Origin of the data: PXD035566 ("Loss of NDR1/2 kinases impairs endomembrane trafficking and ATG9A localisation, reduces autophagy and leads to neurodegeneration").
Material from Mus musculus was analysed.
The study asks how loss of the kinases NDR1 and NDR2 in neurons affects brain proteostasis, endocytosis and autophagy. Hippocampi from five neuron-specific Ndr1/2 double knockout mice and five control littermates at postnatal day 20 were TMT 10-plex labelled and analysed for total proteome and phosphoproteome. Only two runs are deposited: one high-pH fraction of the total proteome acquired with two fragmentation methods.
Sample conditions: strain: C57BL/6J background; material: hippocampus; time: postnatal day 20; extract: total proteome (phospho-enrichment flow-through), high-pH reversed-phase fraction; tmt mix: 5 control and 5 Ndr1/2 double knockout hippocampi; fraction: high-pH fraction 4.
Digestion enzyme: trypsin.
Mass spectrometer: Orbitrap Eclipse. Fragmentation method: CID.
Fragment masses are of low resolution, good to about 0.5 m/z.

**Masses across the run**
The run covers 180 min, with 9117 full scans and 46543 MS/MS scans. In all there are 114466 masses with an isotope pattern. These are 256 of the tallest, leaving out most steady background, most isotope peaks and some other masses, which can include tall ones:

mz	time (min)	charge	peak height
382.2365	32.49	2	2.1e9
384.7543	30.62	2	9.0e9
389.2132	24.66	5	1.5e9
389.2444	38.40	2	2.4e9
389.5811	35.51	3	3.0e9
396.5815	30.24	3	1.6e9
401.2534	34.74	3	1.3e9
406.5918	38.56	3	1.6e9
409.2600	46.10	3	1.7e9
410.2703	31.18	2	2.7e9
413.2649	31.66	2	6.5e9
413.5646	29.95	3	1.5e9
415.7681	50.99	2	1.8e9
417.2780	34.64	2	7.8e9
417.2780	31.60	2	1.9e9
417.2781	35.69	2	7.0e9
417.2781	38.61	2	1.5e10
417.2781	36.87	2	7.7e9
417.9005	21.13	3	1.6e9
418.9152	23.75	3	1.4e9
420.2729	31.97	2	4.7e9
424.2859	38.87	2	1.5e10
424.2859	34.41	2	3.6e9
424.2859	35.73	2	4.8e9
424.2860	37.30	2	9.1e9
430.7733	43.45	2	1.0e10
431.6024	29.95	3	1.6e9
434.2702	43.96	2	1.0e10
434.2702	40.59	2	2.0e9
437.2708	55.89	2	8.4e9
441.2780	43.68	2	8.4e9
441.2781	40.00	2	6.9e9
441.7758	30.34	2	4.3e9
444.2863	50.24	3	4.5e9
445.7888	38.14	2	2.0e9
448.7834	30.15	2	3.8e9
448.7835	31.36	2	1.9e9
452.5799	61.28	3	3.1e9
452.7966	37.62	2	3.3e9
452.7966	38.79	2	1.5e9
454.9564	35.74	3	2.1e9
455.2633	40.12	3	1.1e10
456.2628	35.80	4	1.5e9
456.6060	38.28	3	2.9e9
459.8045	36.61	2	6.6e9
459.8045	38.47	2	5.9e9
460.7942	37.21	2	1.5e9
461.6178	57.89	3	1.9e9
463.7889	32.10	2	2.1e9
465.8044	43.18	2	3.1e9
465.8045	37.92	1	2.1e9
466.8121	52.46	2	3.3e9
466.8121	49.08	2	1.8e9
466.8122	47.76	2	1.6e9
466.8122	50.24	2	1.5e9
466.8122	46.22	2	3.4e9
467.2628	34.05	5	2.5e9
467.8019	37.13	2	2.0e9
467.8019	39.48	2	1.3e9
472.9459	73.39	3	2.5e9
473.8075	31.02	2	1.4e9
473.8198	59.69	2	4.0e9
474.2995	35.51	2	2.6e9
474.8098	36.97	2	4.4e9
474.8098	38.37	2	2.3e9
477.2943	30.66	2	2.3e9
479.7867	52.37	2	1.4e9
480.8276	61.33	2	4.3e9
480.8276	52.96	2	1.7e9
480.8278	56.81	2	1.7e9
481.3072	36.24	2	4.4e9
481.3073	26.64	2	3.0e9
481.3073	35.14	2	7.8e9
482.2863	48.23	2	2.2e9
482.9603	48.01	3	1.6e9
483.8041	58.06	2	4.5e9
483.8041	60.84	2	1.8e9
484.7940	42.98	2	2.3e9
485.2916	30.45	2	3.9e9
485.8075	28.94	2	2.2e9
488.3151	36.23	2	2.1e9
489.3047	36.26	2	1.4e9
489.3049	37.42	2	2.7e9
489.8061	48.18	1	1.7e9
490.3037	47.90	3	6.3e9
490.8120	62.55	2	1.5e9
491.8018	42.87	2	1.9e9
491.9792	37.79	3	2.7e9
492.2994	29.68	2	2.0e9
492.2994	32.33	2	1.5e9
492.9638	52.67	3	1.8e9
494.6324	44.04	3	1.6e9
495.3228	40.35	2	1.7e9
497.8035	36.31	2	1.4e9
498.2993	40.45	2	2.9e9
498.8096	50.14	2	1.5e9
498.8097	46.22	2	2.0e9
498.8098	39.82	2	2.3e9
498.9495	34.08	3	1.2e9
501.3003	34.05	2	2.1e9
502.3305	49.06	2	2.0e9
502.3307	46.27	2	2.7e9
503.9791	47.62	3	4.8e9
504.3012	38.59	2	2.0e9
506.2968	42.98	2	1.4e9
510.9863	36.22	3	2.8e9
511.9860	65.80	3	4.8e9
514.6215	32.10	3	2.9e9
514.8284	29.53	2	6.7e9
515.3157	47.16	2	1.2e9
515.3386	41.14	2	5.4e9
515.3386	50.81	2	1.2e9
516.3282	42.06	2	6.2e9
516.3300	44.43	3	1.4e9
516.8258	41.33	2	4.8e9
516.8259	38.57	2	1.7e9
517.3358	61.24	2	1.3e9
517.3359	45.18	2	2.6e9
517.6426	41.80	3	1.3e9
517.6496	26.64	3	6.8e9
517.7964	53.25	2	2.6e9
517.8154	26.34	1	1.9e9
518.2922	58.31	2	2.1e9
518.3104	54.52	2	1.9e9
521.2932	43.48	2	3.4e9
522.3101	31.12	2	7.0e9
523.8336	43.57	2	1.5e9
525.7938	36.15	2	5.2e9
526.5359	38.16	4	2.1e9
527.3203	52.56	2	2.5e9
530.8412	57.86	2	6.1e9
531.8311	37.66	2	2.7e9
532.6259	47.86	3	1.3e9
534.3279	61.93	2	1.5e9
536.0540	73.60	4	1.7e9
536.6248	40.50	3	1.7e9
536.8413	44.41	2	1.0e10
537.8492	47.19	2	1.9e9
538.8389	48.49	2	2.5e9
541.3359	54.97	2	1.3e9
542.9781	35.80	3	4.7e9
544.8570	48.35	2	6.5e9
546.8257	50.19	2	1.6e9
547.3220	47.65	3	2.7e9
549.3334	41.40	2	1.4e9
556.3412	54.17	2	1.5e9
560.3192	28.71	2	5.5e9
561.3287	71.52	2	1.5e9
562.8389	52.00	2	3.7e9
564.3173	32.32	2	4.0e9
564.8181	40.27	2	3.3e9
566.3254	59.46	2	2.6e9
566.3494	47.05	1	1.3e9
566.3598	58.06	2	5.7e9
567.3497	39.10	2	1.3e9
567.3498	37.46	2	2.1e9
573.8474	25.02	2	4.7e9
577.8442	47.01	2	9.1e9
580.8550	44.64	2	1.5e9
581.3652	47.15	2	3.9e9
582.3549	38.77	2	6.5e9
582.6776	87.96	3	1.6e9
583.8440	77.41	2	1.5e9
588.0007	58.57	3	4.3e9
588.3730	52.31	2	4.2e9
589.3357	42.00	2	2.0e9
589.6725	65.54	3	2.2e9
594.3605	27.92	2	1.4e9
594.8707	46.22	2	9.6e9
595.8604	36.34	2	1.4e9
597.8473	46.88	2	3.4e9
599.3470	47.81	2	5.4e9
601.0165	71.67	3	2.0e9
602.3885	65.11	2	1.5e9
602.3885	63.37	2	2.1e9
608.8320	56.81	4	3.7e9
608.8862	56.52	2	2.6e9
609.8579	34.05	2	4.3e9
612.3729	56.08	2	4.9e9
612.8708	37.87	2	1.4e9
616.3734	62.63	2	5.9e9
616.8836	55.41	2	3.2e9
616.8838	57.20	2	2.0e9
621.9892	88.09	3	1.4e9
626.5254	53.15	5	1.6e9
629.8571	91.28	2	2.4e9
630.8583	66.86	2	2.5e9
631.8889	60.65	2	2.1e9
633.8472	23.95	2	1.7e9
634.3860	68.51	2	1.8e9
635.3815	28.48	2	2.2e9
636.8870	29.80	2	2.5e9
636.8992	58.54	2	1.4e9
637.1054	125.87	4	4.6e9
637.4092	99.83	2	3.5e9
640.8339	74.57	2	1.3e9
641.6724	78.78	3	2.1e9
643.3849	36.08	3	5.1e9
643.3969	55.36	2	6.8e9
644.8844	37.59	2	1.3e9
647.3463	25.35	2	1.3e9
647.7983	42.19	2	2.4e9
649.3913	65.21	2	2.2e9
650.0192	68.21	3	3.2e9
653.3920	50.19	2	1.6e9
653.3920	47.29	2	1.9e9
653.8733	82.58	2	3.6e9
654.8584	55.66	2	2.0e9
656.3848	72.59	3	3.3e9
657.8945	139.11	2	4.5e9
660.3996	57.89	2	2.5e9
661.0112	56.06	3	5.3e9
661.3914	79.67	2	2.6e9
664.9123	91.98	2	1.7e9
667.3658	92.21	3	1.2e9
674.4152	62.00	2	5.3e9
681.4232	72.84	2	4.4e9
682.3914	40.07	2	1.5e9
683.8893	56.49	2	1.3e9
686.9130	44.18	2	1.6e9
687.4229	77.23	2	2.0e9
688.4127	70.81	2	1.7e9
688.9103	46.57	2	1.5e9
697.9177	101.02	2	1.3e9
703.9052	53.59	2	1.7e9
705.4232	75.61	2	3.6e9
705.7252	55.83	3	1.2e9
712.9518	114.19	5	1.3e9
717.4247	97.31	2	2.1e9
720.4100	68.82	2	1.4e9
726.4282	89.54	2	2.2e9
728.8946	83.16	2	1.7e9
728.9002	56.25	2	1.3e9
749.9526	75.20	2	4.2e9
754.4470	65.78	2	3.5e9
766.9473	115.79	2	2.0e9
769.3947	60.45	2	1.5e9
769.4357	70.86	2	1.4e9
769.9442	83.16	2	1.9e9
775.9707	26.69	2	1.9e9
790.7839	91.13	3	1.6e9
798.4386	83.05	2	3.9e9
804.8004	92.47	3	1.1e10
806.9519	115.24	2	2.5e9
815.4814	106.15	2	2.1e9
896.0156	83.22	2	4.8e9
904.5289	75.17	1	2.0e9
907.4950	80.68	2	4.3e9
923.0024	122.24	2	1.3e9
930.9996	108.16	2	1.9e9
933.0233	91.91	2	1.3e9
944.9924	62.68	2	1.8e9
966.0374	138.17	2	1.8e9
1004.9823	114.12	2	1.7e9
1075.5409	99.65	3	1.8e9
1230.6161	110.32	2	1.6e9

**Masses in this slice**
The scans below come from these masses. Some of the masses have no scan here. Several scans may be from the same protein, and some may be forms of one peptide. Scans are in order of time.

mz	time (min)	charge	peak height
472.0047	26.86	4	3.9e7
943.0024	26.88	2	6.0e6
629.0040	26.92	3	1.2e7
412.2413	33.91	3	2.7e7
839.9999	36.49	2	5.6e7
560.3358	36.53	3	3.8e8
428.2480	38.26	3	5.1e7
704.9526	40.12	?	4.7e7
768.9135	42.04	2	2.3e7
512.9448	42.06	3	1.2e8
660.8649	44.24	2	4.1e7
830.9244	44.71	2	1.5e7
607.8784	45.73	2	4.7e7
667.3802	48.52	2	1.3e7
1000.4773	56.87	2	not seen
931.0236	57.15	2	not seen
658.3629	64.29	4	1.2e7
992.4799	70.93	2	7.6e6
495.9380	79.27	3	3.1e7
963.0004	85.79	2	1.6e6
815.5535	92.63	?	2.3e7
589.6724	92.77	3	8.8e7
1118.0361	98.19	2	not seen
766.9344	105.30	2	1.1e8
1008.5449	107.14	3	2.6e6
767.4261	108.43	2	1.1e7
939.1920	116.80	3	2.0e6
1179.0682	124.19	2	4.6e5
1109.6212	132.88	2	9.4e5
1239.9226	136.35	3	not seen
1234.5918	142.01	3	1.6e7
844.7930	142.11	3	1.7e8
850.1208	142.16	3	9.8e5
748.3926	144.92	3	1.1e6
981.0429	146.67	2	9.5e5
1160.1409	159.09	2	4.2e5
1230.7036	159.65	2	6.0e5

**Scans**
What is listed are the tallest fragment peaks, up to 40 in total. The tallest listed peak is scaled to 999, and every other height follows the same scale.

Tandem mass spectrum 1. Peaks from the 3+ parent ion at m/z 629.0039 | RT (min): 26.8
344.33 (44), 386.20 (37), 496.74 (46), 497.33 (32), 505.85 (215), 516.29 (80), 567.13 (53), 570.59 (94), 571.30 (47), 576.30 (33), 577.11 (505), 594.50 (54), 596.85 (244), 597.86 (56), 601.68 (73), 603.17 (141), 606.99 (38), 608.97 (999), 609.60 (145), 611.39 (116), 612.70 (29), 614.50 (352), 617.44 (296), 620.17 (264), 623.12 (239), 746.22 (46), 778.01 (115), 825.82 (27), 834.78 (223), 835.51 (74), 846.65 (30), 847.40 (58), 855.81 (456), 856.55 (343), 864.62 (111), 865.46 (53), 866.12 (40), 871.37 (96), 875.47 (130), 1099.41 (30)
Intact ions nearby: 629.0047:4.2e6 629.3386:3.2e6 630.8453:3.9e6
Best match: [TMT6plex]-TAQSEETRVWHRR, 99%
Marked peaks: y7-H2O^2 at 496.74; y7^2 at 505.85; b8^2 at 567.13; y8^2 at 570.59; b4 at 617.44; prec-H2O^3 at 623.12; b5 at 746.22; y12^2 or b11^2 at 778.01; b12^2 at 855.81; b6 at 875.47

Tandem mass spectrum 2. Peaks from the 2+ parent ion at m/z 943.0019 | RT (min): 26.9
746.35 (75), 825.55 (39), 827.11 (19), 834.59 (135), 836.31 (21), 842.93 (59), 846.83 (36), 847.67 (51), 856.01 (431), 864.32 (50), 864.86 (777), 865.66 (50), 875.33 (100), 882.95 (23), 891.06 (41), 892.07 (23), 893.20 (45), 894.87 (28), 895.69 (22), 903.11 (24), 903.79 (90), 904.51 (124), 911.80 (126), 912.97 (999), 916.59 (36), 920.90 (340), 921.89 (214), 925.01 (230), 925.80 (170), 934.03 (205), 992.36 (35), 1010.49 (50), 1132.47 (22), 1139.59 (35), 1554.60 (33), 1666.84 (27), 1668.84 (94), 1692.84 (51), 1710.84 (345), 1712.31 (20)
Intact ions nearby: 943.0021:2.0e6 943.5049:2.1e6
Same neutral mass as scan 1, at another charge and at about the same time. Shared peaks include that scan's b5, b6 and b12^2.
Best match: [TMT6plex]-TAQSEETRVWHRR, 90%
Marked peaks: b5 at 746.35; b12^2 at 856.01; b6 at 875.33; prec-H2O^2 at 934.03; y7 at 1010.49; b8 at 1132.47; y8 at 1139.59; b12-H2O at 1692.84; b12 at 1710.84

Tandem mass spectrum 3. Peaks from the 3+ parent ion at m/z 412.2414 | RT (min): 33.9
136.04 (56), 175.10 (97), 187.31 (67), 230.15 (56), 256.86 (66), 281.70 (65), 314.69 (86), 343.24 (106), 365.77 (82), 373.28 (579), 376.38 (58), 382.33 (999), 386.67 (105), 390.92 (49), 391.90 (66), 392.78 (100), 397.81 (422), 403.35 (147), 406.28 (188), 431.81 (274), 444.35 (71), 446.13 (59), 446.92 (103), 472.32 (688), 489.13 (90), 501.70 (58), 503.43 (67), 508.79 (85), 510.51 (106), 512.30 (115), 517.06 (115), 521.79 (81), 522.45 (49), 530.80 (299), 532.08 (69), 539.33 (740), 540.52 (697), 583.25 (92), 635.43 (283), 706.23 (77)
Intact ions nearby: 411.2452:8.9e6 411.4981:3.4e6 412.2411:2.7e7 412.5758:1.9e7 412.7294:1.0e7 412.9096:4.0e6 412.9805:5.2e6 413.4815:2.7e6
Best match: [TMT6plex]-IEYARPTR, 99%
Marked peaks: imm. Y at 136.04; y1 at 175.10; y3^2 at 187.31; b1 at 343.24; y3 at 373.28; y6^2 at 382.33; prec-H2O^3 at 406.28; b5^2 at 431.81; a2 at 444.35; y7^2 at 446.92; b2 at 472.32; y4-NH3 at 512.30; b7-H2O^2 at 521.79; b7^2 at 530.80; b3 at 635.43

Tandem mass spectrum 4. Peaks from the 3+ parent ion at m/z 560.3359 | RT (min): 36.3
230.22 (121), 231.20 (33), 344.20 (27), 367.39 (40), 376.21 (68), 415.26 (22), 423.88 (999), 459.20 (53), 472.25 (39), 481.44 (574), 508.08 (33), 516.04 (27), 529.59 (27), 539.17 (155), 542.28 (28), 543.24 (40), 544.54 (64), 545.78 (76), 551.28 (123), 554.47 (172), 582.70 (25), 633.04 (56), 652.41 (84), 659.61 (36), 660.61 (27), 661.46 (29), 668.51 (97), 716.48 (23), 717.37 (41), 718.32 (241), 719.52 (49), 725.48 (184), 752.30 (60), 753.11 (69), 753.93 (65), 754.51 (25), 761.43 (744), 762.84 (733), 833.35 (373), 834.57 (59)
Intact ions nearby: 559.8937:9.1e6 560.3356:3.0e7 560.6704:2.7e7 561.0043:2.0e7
Best match: [TMT6plex]-NATSDDIK[TMT6plex]K[TMT6plex], 99%
Marked peaks: b1 at 344.20; y1 at 376.21; b2 at 415.26; y3^2 at 423.88; y4^2 at 481.44; y5^2 at 539.17; prec-H2O^3 at 554.47; y7^2 at 633.04; b8^2 at 652.41; y8^2 at 668.51; y2-NH3 at 716.48; b5 at 718.32; b5+i at 719.52; b6 at 833.35

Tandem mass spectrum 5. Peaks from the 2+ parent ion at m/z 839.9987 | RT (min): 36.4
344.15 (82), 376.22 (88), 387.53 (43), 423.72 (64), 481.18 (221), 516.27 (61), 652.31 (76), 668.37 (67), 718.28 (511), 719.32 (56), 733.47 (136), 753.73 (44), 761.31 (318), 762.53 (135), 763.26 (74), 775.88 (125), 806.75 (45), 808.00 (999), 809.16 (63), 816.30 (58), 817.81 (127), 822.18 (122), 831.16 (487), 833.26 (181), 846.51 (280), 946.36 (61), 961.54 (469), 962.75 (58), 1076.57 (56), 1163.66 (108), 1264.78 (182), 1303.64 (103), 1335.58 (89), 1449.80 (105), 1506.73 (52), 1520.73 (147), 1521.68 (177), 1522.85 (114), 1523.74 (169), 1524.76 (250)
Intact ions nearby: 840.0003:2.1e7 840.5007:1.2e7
Same neutral mass as scan 4, at another charge and at about the same time. Shared peaks include scan 4's b1, b5, b6, b8^2, y1, y4^2 and y8^2.
Best match: [TMT6plex]-NATSDDIK[TMT6plex]K[TMT6plex], 99%
Marked peaks: b1 at 344.15; y1 at 376.22; y4^2 at 481.18; b3 at 516.27; b8^2 at 652.31; y8^2 at 668.37; b5 at 718.28; b5+i at 719.32; y2 at 733.47; b6-NH3 at 816.30; prec-H2O^2 at 831.16; b6 at 833.26; y3 at 846.51; b7 at 946.36; y4 at 961.54; y5 at 1076.57; y6 at 1163.66; y7 at 1264.78; b8 at 1303.64; y8 at 1335.58

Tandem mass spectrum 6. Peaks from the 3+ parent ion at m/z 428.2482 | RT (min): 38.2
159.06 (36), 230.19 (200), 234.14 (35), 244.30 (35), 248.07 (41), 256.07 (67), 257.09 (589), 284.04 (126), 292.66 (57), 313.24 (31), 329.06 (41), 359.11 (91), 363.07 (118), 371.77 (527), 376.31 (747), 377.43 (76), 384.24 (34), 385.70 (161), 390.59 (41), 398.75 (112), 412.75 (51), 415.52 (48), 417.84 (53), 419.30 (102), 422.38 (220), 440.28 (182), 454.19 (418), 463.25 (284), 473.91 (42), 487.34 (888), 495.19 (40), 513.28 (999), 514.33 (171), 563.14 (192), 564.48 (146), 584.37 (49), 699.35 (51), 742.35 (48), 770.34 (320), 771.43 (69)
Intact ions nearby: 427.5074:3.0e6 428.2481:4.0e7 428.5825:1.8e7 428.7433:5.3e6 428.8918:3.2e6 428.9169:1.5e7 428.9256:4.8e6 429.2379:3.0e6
Best match: [TMT6plex]-AWPHGEK[TMT6plex], 60%
Marked peaks: imm. W at 159.06; y1-NH3 at 359.11; y1 at 376.31; y1+i at 377.43; y5^2 at 398.75; prec-H2O^3 at 422.38; b6^2 at 454.19; b2 at 487.34; b3 at 584.37; y4 at 699.35

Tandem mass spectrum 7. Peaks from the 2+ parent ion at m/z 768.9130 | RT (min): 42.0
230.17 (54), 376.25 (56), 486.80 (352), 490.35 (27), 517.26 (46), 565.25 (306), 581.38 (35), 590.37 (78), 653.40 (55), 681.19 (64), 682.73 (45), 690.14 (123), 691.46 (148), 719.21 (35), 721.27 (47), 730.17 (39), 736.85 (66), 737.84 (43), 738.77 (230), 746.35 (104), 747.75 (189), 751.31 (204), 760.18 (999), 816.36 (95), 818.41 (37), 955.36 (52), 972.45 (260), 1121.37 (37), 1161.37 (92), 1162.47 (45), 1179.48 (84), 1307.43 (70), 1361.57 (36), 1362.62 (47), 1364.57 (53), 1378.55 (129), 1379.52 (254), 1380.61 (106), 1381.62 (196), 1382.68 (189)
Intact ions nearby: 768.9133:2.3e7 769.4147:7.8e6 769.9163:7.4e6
Best match: [TMT6plex]-GYDRYYNK[TMT6plex], 99%
Marked peaks: y1 at 376.25; y5^2 at 486.80; y2 at 490.35; b3 at 565.25; b7^2 at 581.38; y3 at 653.40; b4 at 721.27; prec-H2O^2 at 760.18; y4 at 816.36; y5 at 972.45; b7 at 1161.37; b7+i at 1162.47

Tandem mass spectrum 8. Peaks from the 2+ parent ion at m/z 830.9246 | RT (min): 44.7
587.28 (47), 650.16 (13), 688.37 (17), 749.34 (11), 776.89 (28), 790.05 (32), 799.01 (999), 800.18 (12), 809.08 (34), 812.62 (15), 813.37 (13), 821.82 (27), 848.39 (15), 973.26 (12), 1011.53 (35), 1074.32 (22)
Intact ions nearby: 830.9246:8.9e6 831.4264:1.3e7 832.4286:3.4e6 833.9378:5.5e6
Best match: [TMT6plex]-SM[Oxidation]SVYC[Carbamidomethyl]TPNK[TMT6plex], 90%
Marked peaks: y3 at 587.28; y4 at 688.37; prec-H2O^2 at 821.82; y6 at 1011.53; b7 at 1074.32

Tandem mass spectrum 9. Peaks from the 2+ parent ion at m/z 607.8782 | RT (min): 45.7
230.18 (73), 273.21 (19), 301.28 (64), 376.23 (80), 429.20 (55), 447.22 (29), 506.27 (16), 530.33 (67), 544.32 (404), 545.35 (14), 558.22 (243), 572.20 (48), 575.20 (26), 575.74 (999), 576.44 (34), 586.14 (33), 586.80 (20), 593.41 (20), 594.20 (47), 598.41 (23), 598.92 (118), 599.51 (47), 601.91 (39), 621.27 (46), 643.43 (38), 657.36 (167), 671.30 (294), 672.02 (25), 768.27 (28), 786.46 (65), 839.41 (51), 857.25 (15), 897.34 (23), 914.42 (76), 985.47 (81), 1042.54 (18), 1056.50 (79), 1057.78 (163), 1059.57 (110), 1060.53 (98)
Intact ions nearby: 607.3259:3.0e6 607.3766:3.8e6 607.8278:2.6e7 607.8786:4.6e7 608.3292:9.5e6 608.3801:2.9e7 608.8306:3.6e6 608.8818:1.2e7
Best match: [TMT6plex]-AQELPAK[TMT6plex], 99%
Marked peaks: a1 at 273.21; b1 at 301.28; y1 at 376.23; y2 at 447.22; a3 at 530.33; y3 at 544.32; y3+i at 545.35; b3 at 558.22; prec-H2O^2 at 598.92; a4 at 643.43; y4 at 657.36; b4 at 671.30; y5 at 786.46; b6 at 839.41; y6 at 914.42

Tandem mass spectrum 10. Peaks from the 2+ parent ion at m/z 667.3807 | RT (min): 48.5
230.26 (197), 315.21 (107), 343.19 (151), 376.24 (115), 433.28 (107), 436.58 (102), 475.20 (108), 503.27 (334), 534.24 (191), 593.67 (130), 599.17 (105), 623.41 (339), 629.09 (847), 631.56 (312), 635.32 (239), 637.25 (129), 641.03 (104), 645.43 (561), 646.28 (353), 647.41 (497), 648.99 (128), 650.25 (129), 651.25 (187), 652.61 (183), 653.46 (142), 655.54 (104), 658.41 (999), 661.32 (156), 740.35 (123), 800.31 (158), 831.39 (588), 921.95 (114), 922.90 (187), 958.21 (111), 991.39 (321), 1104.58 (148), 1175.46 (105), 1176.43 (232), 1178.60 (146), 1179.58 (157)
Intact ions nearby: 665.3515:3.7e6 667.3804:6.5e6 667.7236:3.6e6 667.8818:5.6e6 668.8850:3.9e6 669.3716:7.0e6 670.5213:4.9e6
Best match: [TMT6plex]-LC[Carbamidomethyl]PAETGK[TMT6plex], 99%
Marked peaks: a1 at 315.21; b1 at 343.19; y1 at 376.24; y2 at 433.28; a2 at 475.20; b2 at 503.27; y3 at 534.24; prec-H2O^2 at 658.41; b5 at 800.31; y6 at 831.39; y7 at 991.39

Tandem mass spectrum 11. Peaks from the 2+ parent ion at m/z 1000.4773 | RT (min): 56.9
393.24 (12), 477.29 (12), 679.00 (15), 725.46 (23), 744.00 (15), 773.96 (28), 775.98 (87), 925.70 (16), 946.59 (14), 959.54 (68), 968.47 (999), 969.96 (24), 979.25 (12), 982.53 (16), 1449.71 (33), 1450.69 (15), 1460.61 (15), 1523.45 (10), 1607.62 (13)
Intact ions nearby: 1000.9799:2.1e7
Best match: [TMT6plex]-YFGTSSSQC[Carbamidomethyl]M[Oxidation]ETK[TMT6plex], 90%
Marked peaks: b1 at 393.24; y2 at 477.29; b7 at 959.54

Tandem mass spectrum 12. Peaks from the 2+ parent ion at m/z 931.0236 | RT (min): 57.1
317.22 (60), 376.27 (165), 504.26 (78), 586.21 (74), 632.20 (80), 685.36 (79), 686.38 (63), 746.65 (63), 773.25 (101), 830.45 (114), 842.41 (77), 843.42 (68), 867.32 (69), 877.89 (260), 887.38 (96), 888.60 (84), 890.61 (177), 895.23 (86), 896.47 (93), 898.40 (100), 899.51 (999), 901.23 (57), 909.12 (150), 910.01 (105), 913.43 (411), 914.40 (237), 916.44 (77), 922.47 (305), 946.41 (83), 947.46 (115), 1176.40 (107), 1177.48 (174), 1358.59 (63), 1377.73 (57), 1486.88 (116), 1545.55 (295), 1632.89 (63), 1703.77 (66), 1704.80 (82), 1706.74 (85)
Best match: [TMT6plex]-SPATVTESNLQQK[TMT6plex], 99%
Marked peaks: b1 at 317.22; y1 at 376.27; y2 at 504.26; b4 at 586.21; y3 at 632.20; b5 at 685.36; y12^2 at 773.25; y5-NH3 at 842.41; a7 at 887.38; y6 at 946.41; y8 at 1176.40; y10-H2O at 1358.59

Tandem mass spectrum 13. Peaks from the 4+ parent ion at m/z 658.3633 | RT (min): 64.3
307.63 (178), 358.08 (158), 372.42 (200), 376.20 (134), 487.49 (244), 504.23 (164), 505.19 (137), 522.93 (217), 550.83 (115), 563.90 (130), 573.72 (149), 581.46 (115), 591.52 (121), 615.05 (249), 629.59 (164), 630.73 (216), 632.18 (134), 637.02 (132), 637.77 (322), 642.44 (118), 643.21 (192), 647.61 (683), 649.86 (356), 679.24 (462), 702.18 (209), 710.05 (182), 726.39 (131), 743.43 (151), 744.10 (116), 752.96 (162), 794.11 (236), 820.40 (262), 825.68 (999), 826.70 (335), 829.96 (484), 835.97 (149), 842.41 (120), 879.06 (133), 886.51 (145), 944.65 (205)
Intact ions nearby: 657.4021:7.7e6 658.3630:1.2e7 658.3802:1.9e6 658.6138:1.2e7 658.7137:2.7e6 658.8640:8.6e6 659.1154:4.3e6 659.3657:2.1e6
Best match: [TMT6plex]-IRDEMVATEQERTPLQQK[TMT6plex], 99%
Marked peaks: b4^2 at 372.42; y1 at 376.20; b6^2 at 487.49; y2 at 504.23; b7^2 at 522.93; y8^2 at 615.05; b9^2 at 637.77; y9^2 at 679.24; b10^2 at 702.18; b4-NH3 at 726.39; b4 or y10^2 at 743.43; y11^2 at 794.11; y5 at 842.41; y13^2 at 879.06; y14^2 at 944.65

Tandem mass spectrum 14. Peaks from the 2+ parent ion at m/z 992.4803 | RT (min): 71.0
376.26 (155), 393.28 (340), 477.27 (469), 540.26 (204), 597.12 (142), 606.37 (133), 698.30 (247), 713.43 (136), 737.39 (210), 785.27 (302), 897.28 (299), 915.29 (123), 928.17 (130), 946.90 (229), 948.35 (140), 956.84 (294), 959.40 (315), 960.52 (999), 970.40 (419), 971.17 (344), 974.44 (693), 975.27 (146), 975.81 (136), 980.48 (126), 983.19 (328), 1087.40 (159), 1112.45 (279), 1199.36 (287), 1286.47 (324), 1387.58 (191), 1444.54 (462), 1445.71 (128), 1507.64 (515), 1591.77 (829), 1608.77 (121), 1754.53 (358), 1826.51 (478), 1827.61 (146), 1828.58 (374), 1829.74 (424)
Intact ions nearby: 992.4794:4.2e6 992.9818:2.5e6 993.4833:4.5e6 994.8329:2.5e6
Against scan 11, the neutral mass is about 15.99 Da lighter. The peaks in common include that scan's b1, b7 and y2.
Best match: [TMT6plex]-YFGTSSSQC[Carbamidomethyl]METK[TMT6plex], 99%
Marked peaks: y1 at 376.26; b1 at 393.28; y2 at 477.27; b2 at 540.26; b3 at 597.12; y3 at 606.37; b4 at 698.30; y4 at 737.39; b5 at 785.27; y5 at 897.28; b7 at 959.40; prec-H2O^2 at 983.19; b8 at 1087.40; y7 at 1112.45; y8 at 1199.36; y9 at 1286.47; y10 at 1387.58; y11 at 1444.54; y11+i at 1445.71; b11 at 1507.64; y12 at 1591.77; b12 at 1608.77

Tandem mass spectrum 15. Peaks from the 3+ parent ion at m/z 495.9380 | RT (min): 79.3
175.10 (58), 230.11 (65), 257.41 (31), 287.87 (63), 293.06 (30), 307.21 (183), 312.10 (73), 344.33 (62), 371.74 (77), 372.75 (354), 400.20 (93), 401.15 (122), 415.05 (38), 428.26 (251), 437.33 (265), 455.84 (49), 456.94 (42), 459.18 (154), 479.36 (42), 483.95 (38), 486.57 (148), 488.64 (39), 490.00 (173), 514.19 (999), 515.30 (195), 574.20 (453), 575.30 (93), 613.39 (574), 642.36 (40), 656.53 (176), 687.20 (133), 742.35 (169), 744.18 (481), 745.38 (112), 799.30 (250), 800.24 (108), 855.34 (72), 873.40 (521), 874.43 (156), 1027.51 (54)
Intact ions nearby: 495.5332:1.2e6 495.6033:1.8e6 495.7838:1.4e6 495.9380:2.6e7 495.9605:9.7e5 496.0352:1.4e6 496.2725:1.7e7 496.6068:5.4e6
Best match: [TMT6plex]-GNLVEGLDFHR, 99%
Marked peaks: y1 at 175.10; y4^2 at 287.87; b4^2 at 307.21; y2 at 312.10; y5^2 at 344.33; b5^2 at 371.74; y6^2 at 372.75; b6^2 at 400.20; b2 at 401.15; y7-H2O^2 at 428.26; y7^2 at 437.33; y3 at 459.18; y8^2 at 486.57; prec-H2O^3 at 490.00; b3 or b8^2 at 514.19; y4 at 574.20; y4+i at 575.30; b4 at 613.39; b10^2 at 656.53; y5 at 687.20; b5 at 742.35; y6 at 744.18; y6+i at 745.38; b6 at 799.30; b6+i at 800.24; y7-H2O at 855.34; y7 at 873.40; y7+i at 874.43; b8 at 1027.51

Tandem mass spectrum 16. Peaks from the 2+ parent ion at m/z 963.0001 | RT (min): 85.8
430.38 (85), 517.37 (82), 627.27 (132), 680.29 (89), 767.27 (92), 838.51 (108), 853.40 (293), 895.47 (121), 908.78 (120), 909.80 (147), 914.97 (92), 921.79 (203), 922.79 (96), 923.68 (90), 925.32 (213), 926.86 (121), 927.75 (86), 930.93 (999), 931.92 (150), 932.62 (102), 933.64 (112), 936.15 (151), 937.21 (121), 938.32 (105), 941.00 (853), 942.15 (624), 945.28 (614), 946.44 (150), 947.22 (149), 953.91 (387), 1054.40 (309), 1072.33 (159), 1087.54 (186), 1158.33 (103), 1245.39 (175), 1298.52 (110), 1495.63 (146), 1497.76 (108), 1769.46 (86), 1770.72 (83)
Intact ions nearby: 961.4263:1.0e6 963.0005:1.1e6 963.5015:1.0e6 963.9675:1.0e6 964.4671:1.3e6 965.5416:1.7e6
Best match: [TMT6plex]-SLSYSASFPEAQPGVR, 99%
Marked peaks: b2 at 430.38; b3 at 517.37; y6 at 627.27; b4 at 680.29; b5 at 767.27; b6 at 838.51; y8 at 853.40; b7 at 925.32; prec-H2O^2 at 953.91; b8-H2O at 1054.40; b8 at 1072.33; y10 at 1087.54; y11 at 1158.33; y12 at 1245.39; b10 at 1298.52; y14 at 1495.63; b12 at 1497.76

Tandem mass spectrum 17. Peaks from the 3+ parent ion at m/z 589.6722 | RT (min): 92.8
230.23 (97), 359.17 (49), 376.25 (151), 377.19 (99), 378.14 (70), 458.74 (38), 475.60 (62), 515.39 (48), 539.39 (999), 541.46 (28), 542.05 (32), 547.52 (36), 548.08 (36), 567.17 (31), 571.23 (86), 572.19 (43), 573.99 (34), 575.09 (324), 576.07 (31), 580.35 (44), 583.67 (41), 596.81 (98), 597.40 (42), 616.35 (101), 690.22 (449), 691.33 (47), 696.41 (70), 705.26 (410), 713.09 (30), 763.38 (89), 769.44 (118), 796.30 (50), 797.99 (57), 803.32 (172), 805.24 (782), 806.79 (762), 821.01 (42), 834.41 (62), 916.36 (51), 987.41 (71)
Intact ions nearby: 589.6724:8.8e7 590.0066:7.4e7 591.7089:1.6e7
Best match: [TMT6plex]-ETDDILAFTRK[TMT6plex], 99%
Marked peaks: y1 at 376.25; b6^2 at 458.74; y7^2 at 539.39; b3 at 575.09; b3+i at 576.07; y8^2 at 596.81; y3-NH3 at 616.35; b4 at 690.22; b4+i at 691.33; y10^2 at 705.26; y4-NH3 at 763.38; b5 at 803.32; y5-NH3 at 834.41; b6 at 916.36; b7 at 987.41

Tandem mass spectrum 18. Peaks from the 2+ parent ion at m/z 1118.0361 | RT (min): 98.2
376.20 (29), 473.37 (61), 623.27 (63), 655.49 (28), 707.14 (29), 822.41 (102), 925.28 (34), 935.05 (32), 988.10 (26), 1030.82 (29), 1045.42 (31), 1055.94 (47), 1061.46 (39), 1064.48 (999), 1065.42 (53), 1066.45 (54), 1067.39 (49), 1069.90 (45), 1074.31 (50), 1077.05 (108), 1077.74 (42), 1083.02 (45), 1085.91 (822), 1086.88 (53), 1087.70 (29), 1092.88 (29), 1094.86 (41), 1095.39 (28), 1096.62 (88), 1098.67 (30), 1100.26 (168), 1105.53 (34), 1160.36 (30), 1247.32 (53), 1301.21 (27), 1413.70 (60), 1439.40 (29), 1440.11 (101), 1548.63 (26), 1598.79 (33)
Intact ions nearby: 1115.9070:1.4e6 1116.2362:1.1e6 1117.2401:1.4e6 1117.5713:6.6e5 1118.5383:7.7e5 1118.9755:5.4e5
Best match: [TMT6plex]-NFTDDLGLSM[Oxidation]TGDSC[Carbamidomethyl]K[TMT6plex], 90%
Marked peaks: y1 at 376.20; b2-H2O at 473.37; y3 at 623.27; b5 at 822.41; b8 at 1105.53; y11 at 1413.70

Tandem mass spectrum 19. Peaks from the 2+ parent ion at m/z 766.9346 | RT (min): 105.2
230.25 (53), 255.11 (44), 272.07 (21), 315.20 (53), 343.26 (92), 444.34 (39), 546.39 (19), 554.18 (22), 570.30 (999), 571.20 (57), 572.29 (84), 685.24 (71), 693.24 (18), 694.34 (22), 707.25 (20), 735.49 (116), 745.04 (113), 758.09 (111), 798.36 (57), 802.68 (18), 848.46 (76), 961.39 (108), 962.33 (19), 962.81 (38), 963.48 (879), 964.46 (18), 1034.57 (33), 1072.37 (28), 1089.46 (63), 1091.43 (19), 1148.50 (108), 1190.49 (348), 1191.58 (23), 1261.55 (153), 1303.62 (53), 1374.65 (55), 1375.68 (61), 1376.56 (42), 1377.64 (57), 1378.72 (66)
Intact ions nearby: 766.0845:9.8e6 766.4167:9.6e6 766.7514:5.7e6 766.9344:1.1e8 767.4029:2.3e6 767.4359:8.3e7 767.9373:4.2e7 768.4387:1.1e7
Best match: [TMT6plex]-ITQYLDAGGIPR, 99%
Marked peaks: y2-NH3 at 255.11; y2 at 272.07; a1 at 315.20; b1 or y7^2 at 343.26; b2 at 444.34; b3-H2O at 554.18; y6 at 570.30; y6+i at 571.20; b3 at 572.29; y7 at 685.24; b4 at 735.49; prec-H2O^2 at 758.09; y8 at 798.36; b5 at 848.46; y9 at 961.39; y9+i at 962.33; b6 at 963.48; b6+i at 964.46; b7 at 1034.57; y10-NH3 at 1072.37; y10 at 1089.46; b8 at 1091.43; b9 at 1148.50; y11 at 1190.49; y11+i at 1191.58; b10 at 1261.55

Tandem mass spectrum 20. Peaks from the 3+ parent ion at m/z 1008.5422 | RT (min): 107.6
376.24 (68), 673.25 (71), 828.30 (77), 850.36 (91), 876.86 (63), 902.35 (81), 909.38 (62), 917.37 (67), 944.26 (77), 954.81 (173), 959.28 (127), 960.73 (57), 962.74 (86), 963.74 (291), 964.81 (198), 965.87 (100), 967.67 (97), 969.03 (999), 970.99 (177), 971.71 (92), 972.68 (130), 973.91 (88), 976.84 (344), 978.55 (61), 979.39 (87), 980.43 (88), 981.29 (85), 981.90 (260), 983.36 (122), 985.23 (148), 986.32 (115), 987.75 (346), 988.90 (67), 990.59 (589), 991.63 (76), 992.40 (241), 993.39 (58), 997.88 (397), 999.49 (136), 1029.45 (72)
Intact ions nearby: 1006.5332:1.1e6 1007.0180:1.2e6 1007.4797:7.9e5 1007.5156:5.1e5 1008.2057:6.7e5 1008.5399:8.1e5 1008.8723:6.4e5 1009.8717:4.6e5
Best match: not identified

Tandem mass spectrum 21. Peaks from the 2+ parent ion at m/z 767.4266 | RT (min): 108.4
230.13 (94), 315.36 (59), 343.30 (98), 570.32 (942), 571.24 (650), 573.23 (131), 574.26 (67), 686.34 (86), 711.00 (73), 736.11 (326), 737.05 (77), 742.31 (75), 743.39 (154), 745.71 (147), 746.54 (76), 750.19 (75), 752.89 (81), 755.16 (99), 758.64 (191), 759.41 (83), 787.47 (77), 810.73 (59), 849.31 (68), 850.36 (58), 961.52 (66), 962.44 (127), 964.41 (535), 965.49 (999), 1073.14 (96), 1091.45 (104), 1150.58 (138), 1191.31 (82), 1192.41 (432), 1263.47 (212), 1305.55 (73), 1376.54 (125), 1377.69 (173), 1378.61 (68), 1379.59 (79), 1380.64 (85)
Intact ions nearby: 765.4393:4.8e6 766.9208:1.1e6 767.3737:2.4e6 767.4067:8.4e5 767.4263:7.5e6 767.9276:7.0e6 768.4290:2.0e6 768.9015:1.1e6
Best match: [TMT6plex]-ITQ[Deamidated]YLDAGGIPR, 50%
Marked peaks: a1 at 315.36; b1 or y7^2 at 343.30; y6 at 570.32; b3 at 573.23; b3+i at 574.26; b4 at 736.11; b4+i at 737.05; prec-H2O^2 at 758.64; b5 at 849.31; y9 at 961.52; b6 at 964.41; y11 at 1191.31

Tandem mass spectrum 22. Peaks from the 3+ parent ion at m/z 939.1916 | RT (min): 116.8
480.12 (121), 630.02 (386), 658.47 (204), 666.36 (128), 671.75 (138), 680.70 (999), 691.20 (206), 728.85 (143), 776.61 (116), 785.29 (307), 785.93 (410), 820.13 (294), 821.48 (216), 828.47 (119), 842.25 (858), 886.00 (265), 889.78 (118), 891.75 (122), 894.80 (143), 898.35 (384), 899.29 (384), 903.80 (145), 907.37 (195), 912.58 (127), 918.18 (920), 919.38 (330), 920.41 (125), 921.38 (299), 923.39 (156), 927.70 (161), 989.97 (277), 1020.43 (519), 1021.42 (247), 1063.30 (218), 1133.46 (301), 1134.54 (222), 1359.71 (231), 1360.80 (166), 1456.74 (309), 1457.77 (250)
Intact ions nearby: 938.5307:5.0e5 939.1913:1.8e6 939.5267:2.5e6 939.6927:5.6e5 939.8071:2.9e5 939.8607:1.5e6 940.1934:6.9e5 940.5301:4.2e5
Best match: [TMT6plex]-K[TMT6plex]IEEVSNTPLLLTVEVQEC[Carbamidomethyl]R, 99%
Marked peaks: b7^2 at 630.02; y11^2 or b8^2 at 680.70; y5 at 691.20; y12^2 or b9^2 at 728.85; b10-H2O^2 at 776.61; b10^2 at 785.93; b11^2 at 842.25; b12^2 at 898.35; y7 at 919.38; y7+i at 920.41; y8 at 1020.43; y8+i at 1021.42; b15^2 at 1063.30; y9 at 1133.46; y9+i at 1134.54; b8 or y11 at 1359.71; y12 or b9 at 1456.74

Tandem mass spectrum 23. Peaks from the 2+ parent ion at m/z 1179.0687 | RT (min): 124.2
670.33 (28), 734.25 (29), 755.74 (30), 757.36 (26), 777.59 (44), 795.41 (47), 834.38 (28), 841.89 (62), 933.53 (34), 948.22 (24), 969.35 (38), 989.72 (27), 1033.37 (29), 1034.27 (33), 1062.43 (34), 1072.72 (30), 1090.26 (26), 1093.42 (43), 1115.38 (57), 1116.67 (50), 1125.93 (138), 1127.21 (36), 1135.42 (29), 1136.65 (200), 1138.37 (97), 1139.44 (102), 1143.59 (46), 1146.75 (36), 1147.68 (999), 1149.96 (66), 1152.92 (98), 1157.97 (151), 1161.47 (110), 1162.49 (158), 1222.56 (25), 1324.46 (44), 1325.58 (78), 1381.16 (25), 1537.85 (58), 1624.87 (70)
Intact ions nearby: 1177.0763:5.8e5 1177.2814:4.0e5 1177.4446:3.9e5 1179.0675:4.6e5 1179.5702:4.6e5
Best match: [TMT6plex]-DM[Oxidation]LESPDFSTVLNTC[Carbamidomethyl]LNR, 90%
Marked peaks: b4 at 734.25; y6 at 777.59; y16^2 at 933.53; y8 at 989.72; b7 at 1033.37; b8-H2O at 1162.49

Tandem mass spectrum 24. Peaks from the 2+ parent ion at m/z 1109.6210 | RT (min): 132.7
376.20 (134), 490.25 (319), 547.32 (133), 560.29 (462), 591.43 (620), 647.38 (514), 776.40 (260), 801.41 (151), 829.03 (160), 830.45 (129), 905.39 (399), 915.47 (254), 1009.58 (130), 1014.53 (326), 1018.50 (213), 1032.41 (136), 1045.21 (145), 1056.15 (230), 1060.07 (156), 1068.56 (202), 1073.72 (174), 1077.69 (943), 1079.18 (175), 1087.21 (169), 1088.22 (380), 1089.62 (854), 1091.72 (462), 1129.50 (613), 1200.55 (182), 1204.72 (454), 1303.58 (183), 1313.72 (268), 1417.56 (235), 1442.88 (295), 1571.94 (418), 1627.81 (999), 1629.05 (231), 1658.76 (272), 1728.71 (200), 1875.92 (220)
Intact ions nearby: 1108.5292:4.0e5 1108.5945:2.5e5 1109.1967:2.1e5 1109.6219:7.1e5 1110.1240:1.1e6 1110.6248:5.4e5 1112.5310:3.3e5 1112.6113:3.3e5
Best match: [TMT6plex]-LFTPLNVDAIEESPSK[TMT6plex], 99%
Marked peaks: y1 at 376.20; b2 at 490.25; y3 at 560.29; b3 at 591.43; y4 at 647.38; y5 at 776.40; b5 at 801.41; y6 at 905.39; b6 at 915.47; b7 at 1014.53; y7 at 1018.50; y8 at 1089.62; b8 at 1129.50; b9 at 1200.55; y9 at 1204.72; y10 at 1303.58; b10 at 1313.72; y11 at 1417.56; b11 at 1442.88; b12 at 1571.94; y13 at 1627.81; b13 at 1658.76; y14 at 1728.71; y15 at 1875.92

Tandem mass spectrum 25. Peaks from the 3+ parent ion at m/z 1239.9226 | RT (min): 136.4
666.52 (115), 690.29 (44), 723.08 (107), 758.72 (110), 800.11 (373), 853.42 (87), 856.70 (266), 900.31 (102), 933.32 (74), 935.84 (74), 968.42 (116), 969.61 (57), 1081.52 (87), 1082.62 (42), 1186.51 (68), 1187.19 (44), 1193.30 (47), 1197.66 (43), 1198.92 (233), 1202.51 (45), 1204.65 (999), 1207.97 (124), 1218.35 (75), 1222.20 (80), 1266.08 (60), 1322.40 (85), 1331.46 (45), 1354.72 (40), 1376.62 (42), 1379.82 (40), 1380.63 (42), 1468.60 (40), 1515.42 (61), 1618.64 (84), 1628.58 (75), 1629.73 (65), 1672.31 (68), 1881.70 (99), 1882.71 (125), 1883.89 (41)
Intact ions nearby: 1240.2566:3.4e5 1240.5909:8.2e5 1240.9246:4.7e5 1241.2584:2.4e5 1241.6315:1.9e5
Best match: no reliable match

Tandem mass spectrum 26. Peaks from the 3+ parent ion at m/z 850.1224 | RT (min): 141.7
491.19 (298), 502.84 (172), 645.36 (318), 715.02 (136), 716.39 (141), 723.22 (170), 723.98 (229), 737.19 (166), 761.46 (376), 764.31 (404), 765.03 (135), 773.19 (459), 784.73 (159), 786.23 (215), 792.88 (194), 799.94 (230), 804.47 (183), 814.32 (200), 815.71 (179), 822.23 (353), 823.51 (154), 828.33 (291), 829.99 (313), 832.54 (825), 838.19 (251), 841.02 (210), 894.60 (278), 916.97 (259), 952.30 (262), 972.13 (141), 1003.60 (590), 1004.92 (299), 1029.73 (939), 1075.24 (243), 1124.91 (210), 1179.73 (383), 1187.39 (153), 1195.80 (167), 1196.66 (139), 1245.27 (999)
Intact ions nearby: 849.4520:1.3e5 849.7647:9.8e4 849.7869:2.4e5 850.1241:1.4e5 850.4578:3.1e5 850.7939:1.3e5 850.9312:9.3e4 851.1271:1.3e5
Best match: [TMT6plex]-AVFVDLEP[Oxidation]TVIDEIRNGPYR, 60%; alternatively [TMT6plex]-AVFVDLEPTVIDEIRNGP[Oxidation]YR, 10%
Same sequence; the site is what is uncertain.
Marked peaks, assuming the first: b5 at 761.46; b12^2 at 773.19; y14^2 at 838.19; y16^2 at 952.30; b15^2 at 972.13; b7 at 1003.60; y18^2 at 1075.24; y19^2 at 1124.91

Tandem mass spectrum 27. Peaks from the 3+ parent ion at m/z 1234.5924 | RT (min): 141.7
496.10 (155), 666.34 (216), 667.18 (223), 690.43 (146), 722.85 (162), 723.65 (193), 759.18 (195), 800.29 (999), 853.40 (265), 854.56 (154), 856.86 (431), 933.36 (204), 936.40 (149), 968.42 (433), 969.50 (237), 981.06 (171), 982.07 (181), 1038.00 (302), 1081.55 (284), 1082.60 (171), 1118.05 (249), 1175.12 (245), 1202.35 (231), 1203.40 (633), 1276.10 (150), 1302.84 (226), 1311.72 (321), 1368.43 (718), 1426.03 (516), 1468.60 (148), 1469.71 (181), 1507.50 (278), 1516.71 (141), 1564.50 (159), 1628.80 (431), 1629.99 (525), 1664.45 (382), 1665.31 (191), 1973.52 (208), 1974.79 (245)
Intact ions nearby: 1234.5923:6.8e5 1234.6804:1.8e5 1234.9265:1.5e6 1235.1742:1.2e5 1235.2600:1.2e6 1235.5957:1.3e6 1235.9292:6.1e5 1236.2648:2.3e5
Best match: [TMT6plex]-C[Carbamidomethyl]HQYDGLVELATIC[Carbamidomethyl]ALC[Carbamidomethyl]NDSALDYNEAK[TMT6plex], 90%
Marked peaks: b6^2 at 496.10; b9^2 at 666.34; y4 at 690.43; b10^2 at 722.85; b4-H2O at 800.29; y5 at 853.40; y5+i at 854.56; b5 at 933.36; b14-H2O^2 at 936.40; y6 at 968.42; y6+i at 969.50; b15^2 at 981.06; b16^2 at 1038.00; y7 at 1081.55; y7+i at 1082.60; y11 at 1468.60

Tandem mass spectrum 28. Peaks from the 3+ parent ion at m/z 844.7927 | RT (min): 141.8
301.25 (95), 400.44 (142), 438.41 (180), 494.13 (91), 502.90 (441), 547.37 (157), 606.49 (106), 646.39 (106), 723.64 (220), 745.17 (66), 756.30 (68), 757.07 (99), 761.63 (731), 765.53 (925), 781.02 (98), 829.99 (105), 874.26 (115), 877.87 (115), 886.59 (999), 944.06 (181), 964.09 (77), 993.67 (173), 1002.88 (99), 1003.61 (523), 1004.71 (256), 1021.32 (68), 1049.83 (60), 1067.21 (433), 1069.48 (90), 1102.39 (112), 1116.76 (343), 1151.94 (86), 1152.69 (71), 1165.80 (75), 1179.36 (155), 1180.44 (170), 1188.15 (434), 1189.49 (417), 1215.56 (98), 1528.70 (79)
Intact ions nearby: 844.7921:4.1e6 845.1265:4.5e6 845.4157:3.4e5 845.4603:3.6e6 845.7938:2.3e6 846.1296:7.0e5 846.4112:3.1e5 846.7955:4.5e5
Best match: [TMT6plex]-AVFVDLEPTVIDEIRNGPYR, 99%
Marked peaks: b1 at 301.25; b2 at 400.44; y7^2 at 438.41; y8^2 at 502.90; b3 at 547.37; y5 at 606.49; b4 at 646.39; y19^3 at 745.17; b5 at 761.63; y16^2 at 944.06; b15^2 at 964.09; y17^2 at 993.67; b7 at 1003.61; b16^2 at 1021.32; b17^2 at 1049.83; y18^2 at 1067.21; y19^2 at 1116.76; b12 at 1528.70

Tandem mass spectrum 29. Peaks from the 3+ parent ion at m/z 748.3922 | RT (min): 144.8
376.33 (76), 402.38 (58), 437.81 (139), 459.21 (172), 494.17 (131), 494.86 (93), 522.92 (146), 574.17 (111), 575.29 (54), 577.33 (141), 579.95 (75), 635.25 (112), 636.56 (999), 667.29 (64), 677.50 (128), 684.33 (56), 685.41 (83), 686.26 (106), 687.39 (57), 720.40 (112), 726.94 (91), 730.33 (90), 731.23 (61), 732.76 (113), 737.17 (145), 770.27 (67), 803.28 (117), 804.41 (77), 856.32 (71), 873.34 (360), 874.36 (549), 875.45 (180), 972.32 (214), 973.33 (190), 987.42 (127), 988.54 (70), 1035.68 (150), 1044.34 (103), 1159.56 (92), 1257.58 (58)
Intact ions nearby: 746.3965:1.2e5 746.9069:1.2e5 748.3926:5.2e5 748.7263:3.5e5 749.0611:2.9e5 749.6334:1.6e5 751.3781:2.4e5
Against scan 15, the neutral mass is about 757.36 Da heavier. The peaks in common include that scan's y3, y4 and y7. Moved by the same mass, divided by the ion's charge: that scan's b4^2 to 686.26 (b11^2 here).
Best match: [TMT6plex]-AFEPEALGNLVEGLDFHR, 99%
Marked peaks: y3 at 459.21; b7^2 at 494.17; b8^2 at 522.92; y4 at 574.17; y4+i at 575.29; b3 at 577.33; b9^2 at 579.95; b10^2 at 636.56; y12^2 at 685.41; b11^2 at 686.26; b5 at 803.28; b5+i at 804.41; y7 at 873.34; b6 at 874.36; b6+i at 875.45; y8 at 972.32; b7 at 987.42; b7+i at 988.54; b8 at 1044.34

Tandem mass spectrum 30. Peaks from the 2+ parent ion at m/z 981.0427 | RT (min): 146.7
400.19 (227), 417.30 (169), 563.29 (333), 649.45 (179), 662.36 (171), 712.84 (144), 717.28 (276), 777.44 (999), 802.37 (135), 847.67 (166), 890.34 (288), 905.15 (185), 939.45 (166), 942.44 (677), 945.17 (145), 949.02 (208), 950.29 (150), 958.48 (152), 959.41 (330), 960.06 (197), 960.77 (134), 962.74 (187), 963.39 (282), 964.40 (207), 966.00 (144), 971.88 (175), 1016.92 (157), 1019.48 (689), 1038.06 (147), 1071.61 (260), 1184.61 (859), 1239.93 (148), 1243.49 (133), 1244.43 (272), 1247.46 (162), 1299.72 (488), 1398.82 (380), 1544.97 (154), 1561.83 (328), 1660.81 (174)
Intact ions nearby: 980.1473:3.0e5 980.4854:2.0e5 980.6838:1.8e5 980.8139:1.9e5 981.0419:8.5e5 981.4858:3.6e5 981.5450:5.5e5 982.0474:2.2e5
Best match: none found

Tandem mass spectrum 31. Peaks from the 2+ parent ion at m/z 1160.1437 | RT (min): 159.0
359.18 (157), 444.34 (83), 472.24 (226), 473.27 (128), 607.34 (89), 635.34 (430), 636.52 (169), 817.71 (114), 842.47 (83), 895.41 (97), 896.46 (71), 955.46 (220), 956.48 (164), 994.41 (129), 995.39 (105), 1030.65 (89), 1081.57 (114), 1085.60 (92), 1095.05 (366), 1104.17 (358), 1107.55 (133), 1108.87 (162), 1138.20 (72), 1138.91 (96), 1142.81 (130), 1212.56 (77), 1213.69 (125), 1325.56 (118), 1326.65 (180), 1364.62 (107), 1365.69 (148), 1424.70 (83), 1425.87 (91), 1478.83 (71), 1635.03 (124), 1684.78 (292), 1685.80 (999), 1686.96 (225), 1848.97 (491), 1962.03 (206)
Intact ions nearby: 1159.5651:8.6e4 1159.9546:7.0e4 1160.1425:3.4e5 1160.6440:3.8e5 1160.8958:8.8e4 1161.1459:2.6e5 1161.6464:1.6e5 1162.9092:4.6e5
Best match: [TMT6plex]-EIYPYVIQELRPTLNEL, 99%
Marked peaks: b1 at 359.18; a2 at 444.34; b2 at 472.24; a3 at 607.34; b3 at 635.34; b3+i at 636.52; b11^2 at 817.71; y7 at 842.47; b5 at 895.41; b5+i at 896.46; y8 at 955.46; y8+i at 956.48; b6 at 994.41; b16^2 at 1095.05; b7 at 1107.55; y10 at 1212.56; y11 at 1325.56; b9 at 1364.62; y12 at 1424.70; y12+i at 1425.87; y14 at 1684.78

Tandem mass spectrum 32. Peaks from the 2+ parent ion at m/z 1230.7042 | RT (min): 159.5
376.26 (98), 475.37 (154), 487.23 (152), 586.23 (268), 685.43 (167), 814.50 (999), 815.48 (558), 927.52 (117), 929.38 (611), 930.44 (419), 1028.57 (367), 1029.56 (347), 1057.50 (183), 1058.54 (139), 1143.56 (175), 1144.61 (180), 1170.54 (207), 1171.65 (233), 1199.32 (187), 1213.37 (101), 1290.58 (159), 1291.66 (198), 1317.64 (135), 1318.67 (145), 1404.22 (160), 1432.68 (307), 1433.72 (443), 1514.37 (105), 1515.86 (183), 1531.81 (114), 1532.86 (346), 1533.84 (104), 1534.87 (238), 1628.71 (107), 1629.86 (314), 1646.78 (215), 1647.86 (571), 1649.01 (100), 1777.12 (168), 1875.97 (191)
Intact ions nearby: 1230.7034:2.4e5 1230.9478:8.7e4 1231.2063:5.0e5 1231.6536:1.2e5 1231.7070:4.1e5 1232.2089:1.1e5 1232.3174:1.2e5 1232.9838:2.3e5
Best match: [TMT6plex]-SGLVVEDQLFDTLPLEVK[TMT6plex], 99%
Marked peaks: y1 at 376.26; y2 at 475.37; b3 at 487.23; b4 at 586.23; b5 at 685.43; y5 or b6 at 814.50; y6 at 927.52; b7 at 929.38; b7+i at 930.44; y7 at 1028.57; b8 at 1057.50; b8+i at 1058.54; y8 at 1143.56; b9 at 1170.54; y9 at 1290.58; b10 at 1317.64; b11 at 1432.68; y11 at 1531.81; b13-H2O at 1628.71; b13-NH3 or y12-NH3 at 1629.86; b13 or y12 at 1646.78

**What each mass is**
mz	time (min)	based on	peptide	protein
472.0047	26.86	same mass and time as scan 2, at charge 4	[TMT6plex]-TAQSEETRVWHRR	Camk2a
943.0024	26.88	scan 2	[TMT6plex]-TAQSEETRVWHRR	Camk2a
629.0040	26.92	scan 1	[TMT6plex]-TAQSEETRVWHRR	Camk2a
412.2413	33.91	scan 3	[TMT6plex]-IEYARPTR	Hnrnpll
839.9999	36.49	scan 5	[TMT6plex]-NATSDDIK[TMT6plex]K[TMT6plex]	Dnajc5
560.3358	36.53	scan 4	[TMT6plex]-NATSDDIK[TMT6plex]K[TMT6plex]	Dnajc5
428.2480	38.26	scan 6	[TMT6plex]-AWPHGEK[TMT6plex] (uncertain)	-
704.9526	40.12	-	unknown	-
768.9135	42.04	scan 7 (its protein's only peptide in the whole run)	[TMT6plex]-GYDRYYNK[TMT6plex]	Atp5mf (rests on one peptide)
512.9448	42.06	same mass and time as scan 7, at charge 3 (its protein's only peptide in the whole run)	[TMT6plex]-GYDRYYNK[TMT6plex]	Atp5mf (rests on one peptide)
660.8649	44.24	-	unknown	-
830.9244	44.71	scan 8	[TMT6plex]-SM[Oxidation]SVYC[Carbamidomethyl]TPNK[TMT6plex]	Atp2a2
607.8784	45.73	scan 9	[TMT6plex]-AQELPAK[TMT6plex]	Syt7
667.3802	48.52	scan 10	[TMT6plex]-LC[Carbamidomethyl]PAETGK[TMT6plex]	Mast4
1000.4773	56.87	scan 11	[TMT6plex]-YFGTSSSQC[Carbamidomethyl]M[Oxidation]ETK[TMT6plex]	Slc39a12
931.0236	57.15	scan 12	[TMT6plex]-SPATVTESNLQQK[TMT6plex]	Mast4
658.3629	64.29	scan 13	[TMT6plex]-IRDEMVATEQERTPLQQK[TMT6plex]	Atp2a2
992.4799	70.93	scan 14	[TMT6plex]-YFGTSSSQC[Carbamidomethyl]METK[TMT6plex]	Slc39a12
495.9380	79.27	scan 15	[TMT6plex]-GNLVEGLDFHR	Camk2a
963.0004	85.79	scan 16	[TMT6plex]-SLSYSASFPEAQPGVR	Mast4
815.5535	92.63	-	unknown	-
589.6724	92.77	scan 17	[TMT6plex]-ETDDILAFTRK[TMT6plex]	Slc39a12
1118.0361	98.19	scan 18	[TMT6plex]-NFTDDLGLSM[Oxidation]TGDSC[Carbamidomethyl]K[TMT6plex]	Tp53bp1
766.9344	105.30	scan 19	[TMT6plex]-ITQYLDAGGIPR	Camk2a
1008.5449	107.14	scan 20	unknown	-
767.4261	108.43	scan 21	[TMT6plex]-ITQ[Deamidated]YLDAGGIPR (uncertain)	Camk2a, if the peptide is right
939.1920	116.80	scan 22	[TMT6plex]-K[TMT6plex]IEEVSNTPLLLTVEVQEC[Carbamidomethyl]R	Tex2
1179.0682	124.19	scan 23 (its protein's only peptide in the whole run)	[TMT6plex]-DM[Oxidation]LESPDFSTVLNTC[Carbamidomethyl]LNR	Pex3 (rests on one peptide)
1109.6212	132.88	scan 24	[TMT6plex]-LFTPLNVDAIEESPSK[TMT6plex]	Kcnq3
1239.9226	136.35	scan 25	unknown	-
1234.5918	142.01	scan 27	[TMT6plex]-C[Carbamidomethyl]HQYDGLVELATIC[Carbamidomethyl]ALC[Carbamidomethyl]NDSALDYNEAK[TMT6plex]	Atp2a2
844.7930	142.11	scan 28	[TMT6plex]-AVFVDLEPTVIDEIRNGPYR	Tuba4a
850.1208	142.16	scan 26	[TMT6plex]-AVFVDLEP[Oxidation]TVIDEIRNGPYR (uncertain)	Tuba4a, if the peptide is right
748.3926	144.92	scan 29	[TMT6plex]-AFEPEALGNLVEGLDFHR	Camk2a
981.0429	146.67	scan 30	unknown	-
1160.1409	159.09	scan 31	[TMT6plex]-EIYPYVIQELRPTLNEL	Cox5a
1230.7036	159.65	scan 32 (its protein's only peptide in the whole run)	[TMT6plex]-SGLVVEDQLFDTLPLEVK[TMT6plex]	Lrrc8d (rests on one peptide)

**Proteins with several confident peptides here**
- Scans 1, 2, 15, 19 and 29: 4 peptides of Calcium/calmodulin-dependent protein kinase type II subunit alpha (Camk2a, P11798). These scans cover residues 379-396 and 434-458 of its 478 residues. Scan 21 may belong here too.
- Scans 8, 13 and 27: 3 peptides of Sarcoplasmic/endoplasmic reticulum calcium ATPase 2 (Atp2a2, O55143). These scans cover residues 235-252, 404-431 and 493-502 of its 1044 residues.
- Scans 10, 12 and 16: 3 peptides of Microtubule-associated serine/threonine-protein kinase 4 (Mast4, Q811L6). These scans cover residues 1906-1918, 1995-2002 and 2455-2470 of its 2618 residues.
- Scans 11, 14 and 17: 2 peptides of Zinc transporter ZIP12 (Slc39a12, Q5FWH7). These scans cover residues 162-185 of its 689 residues.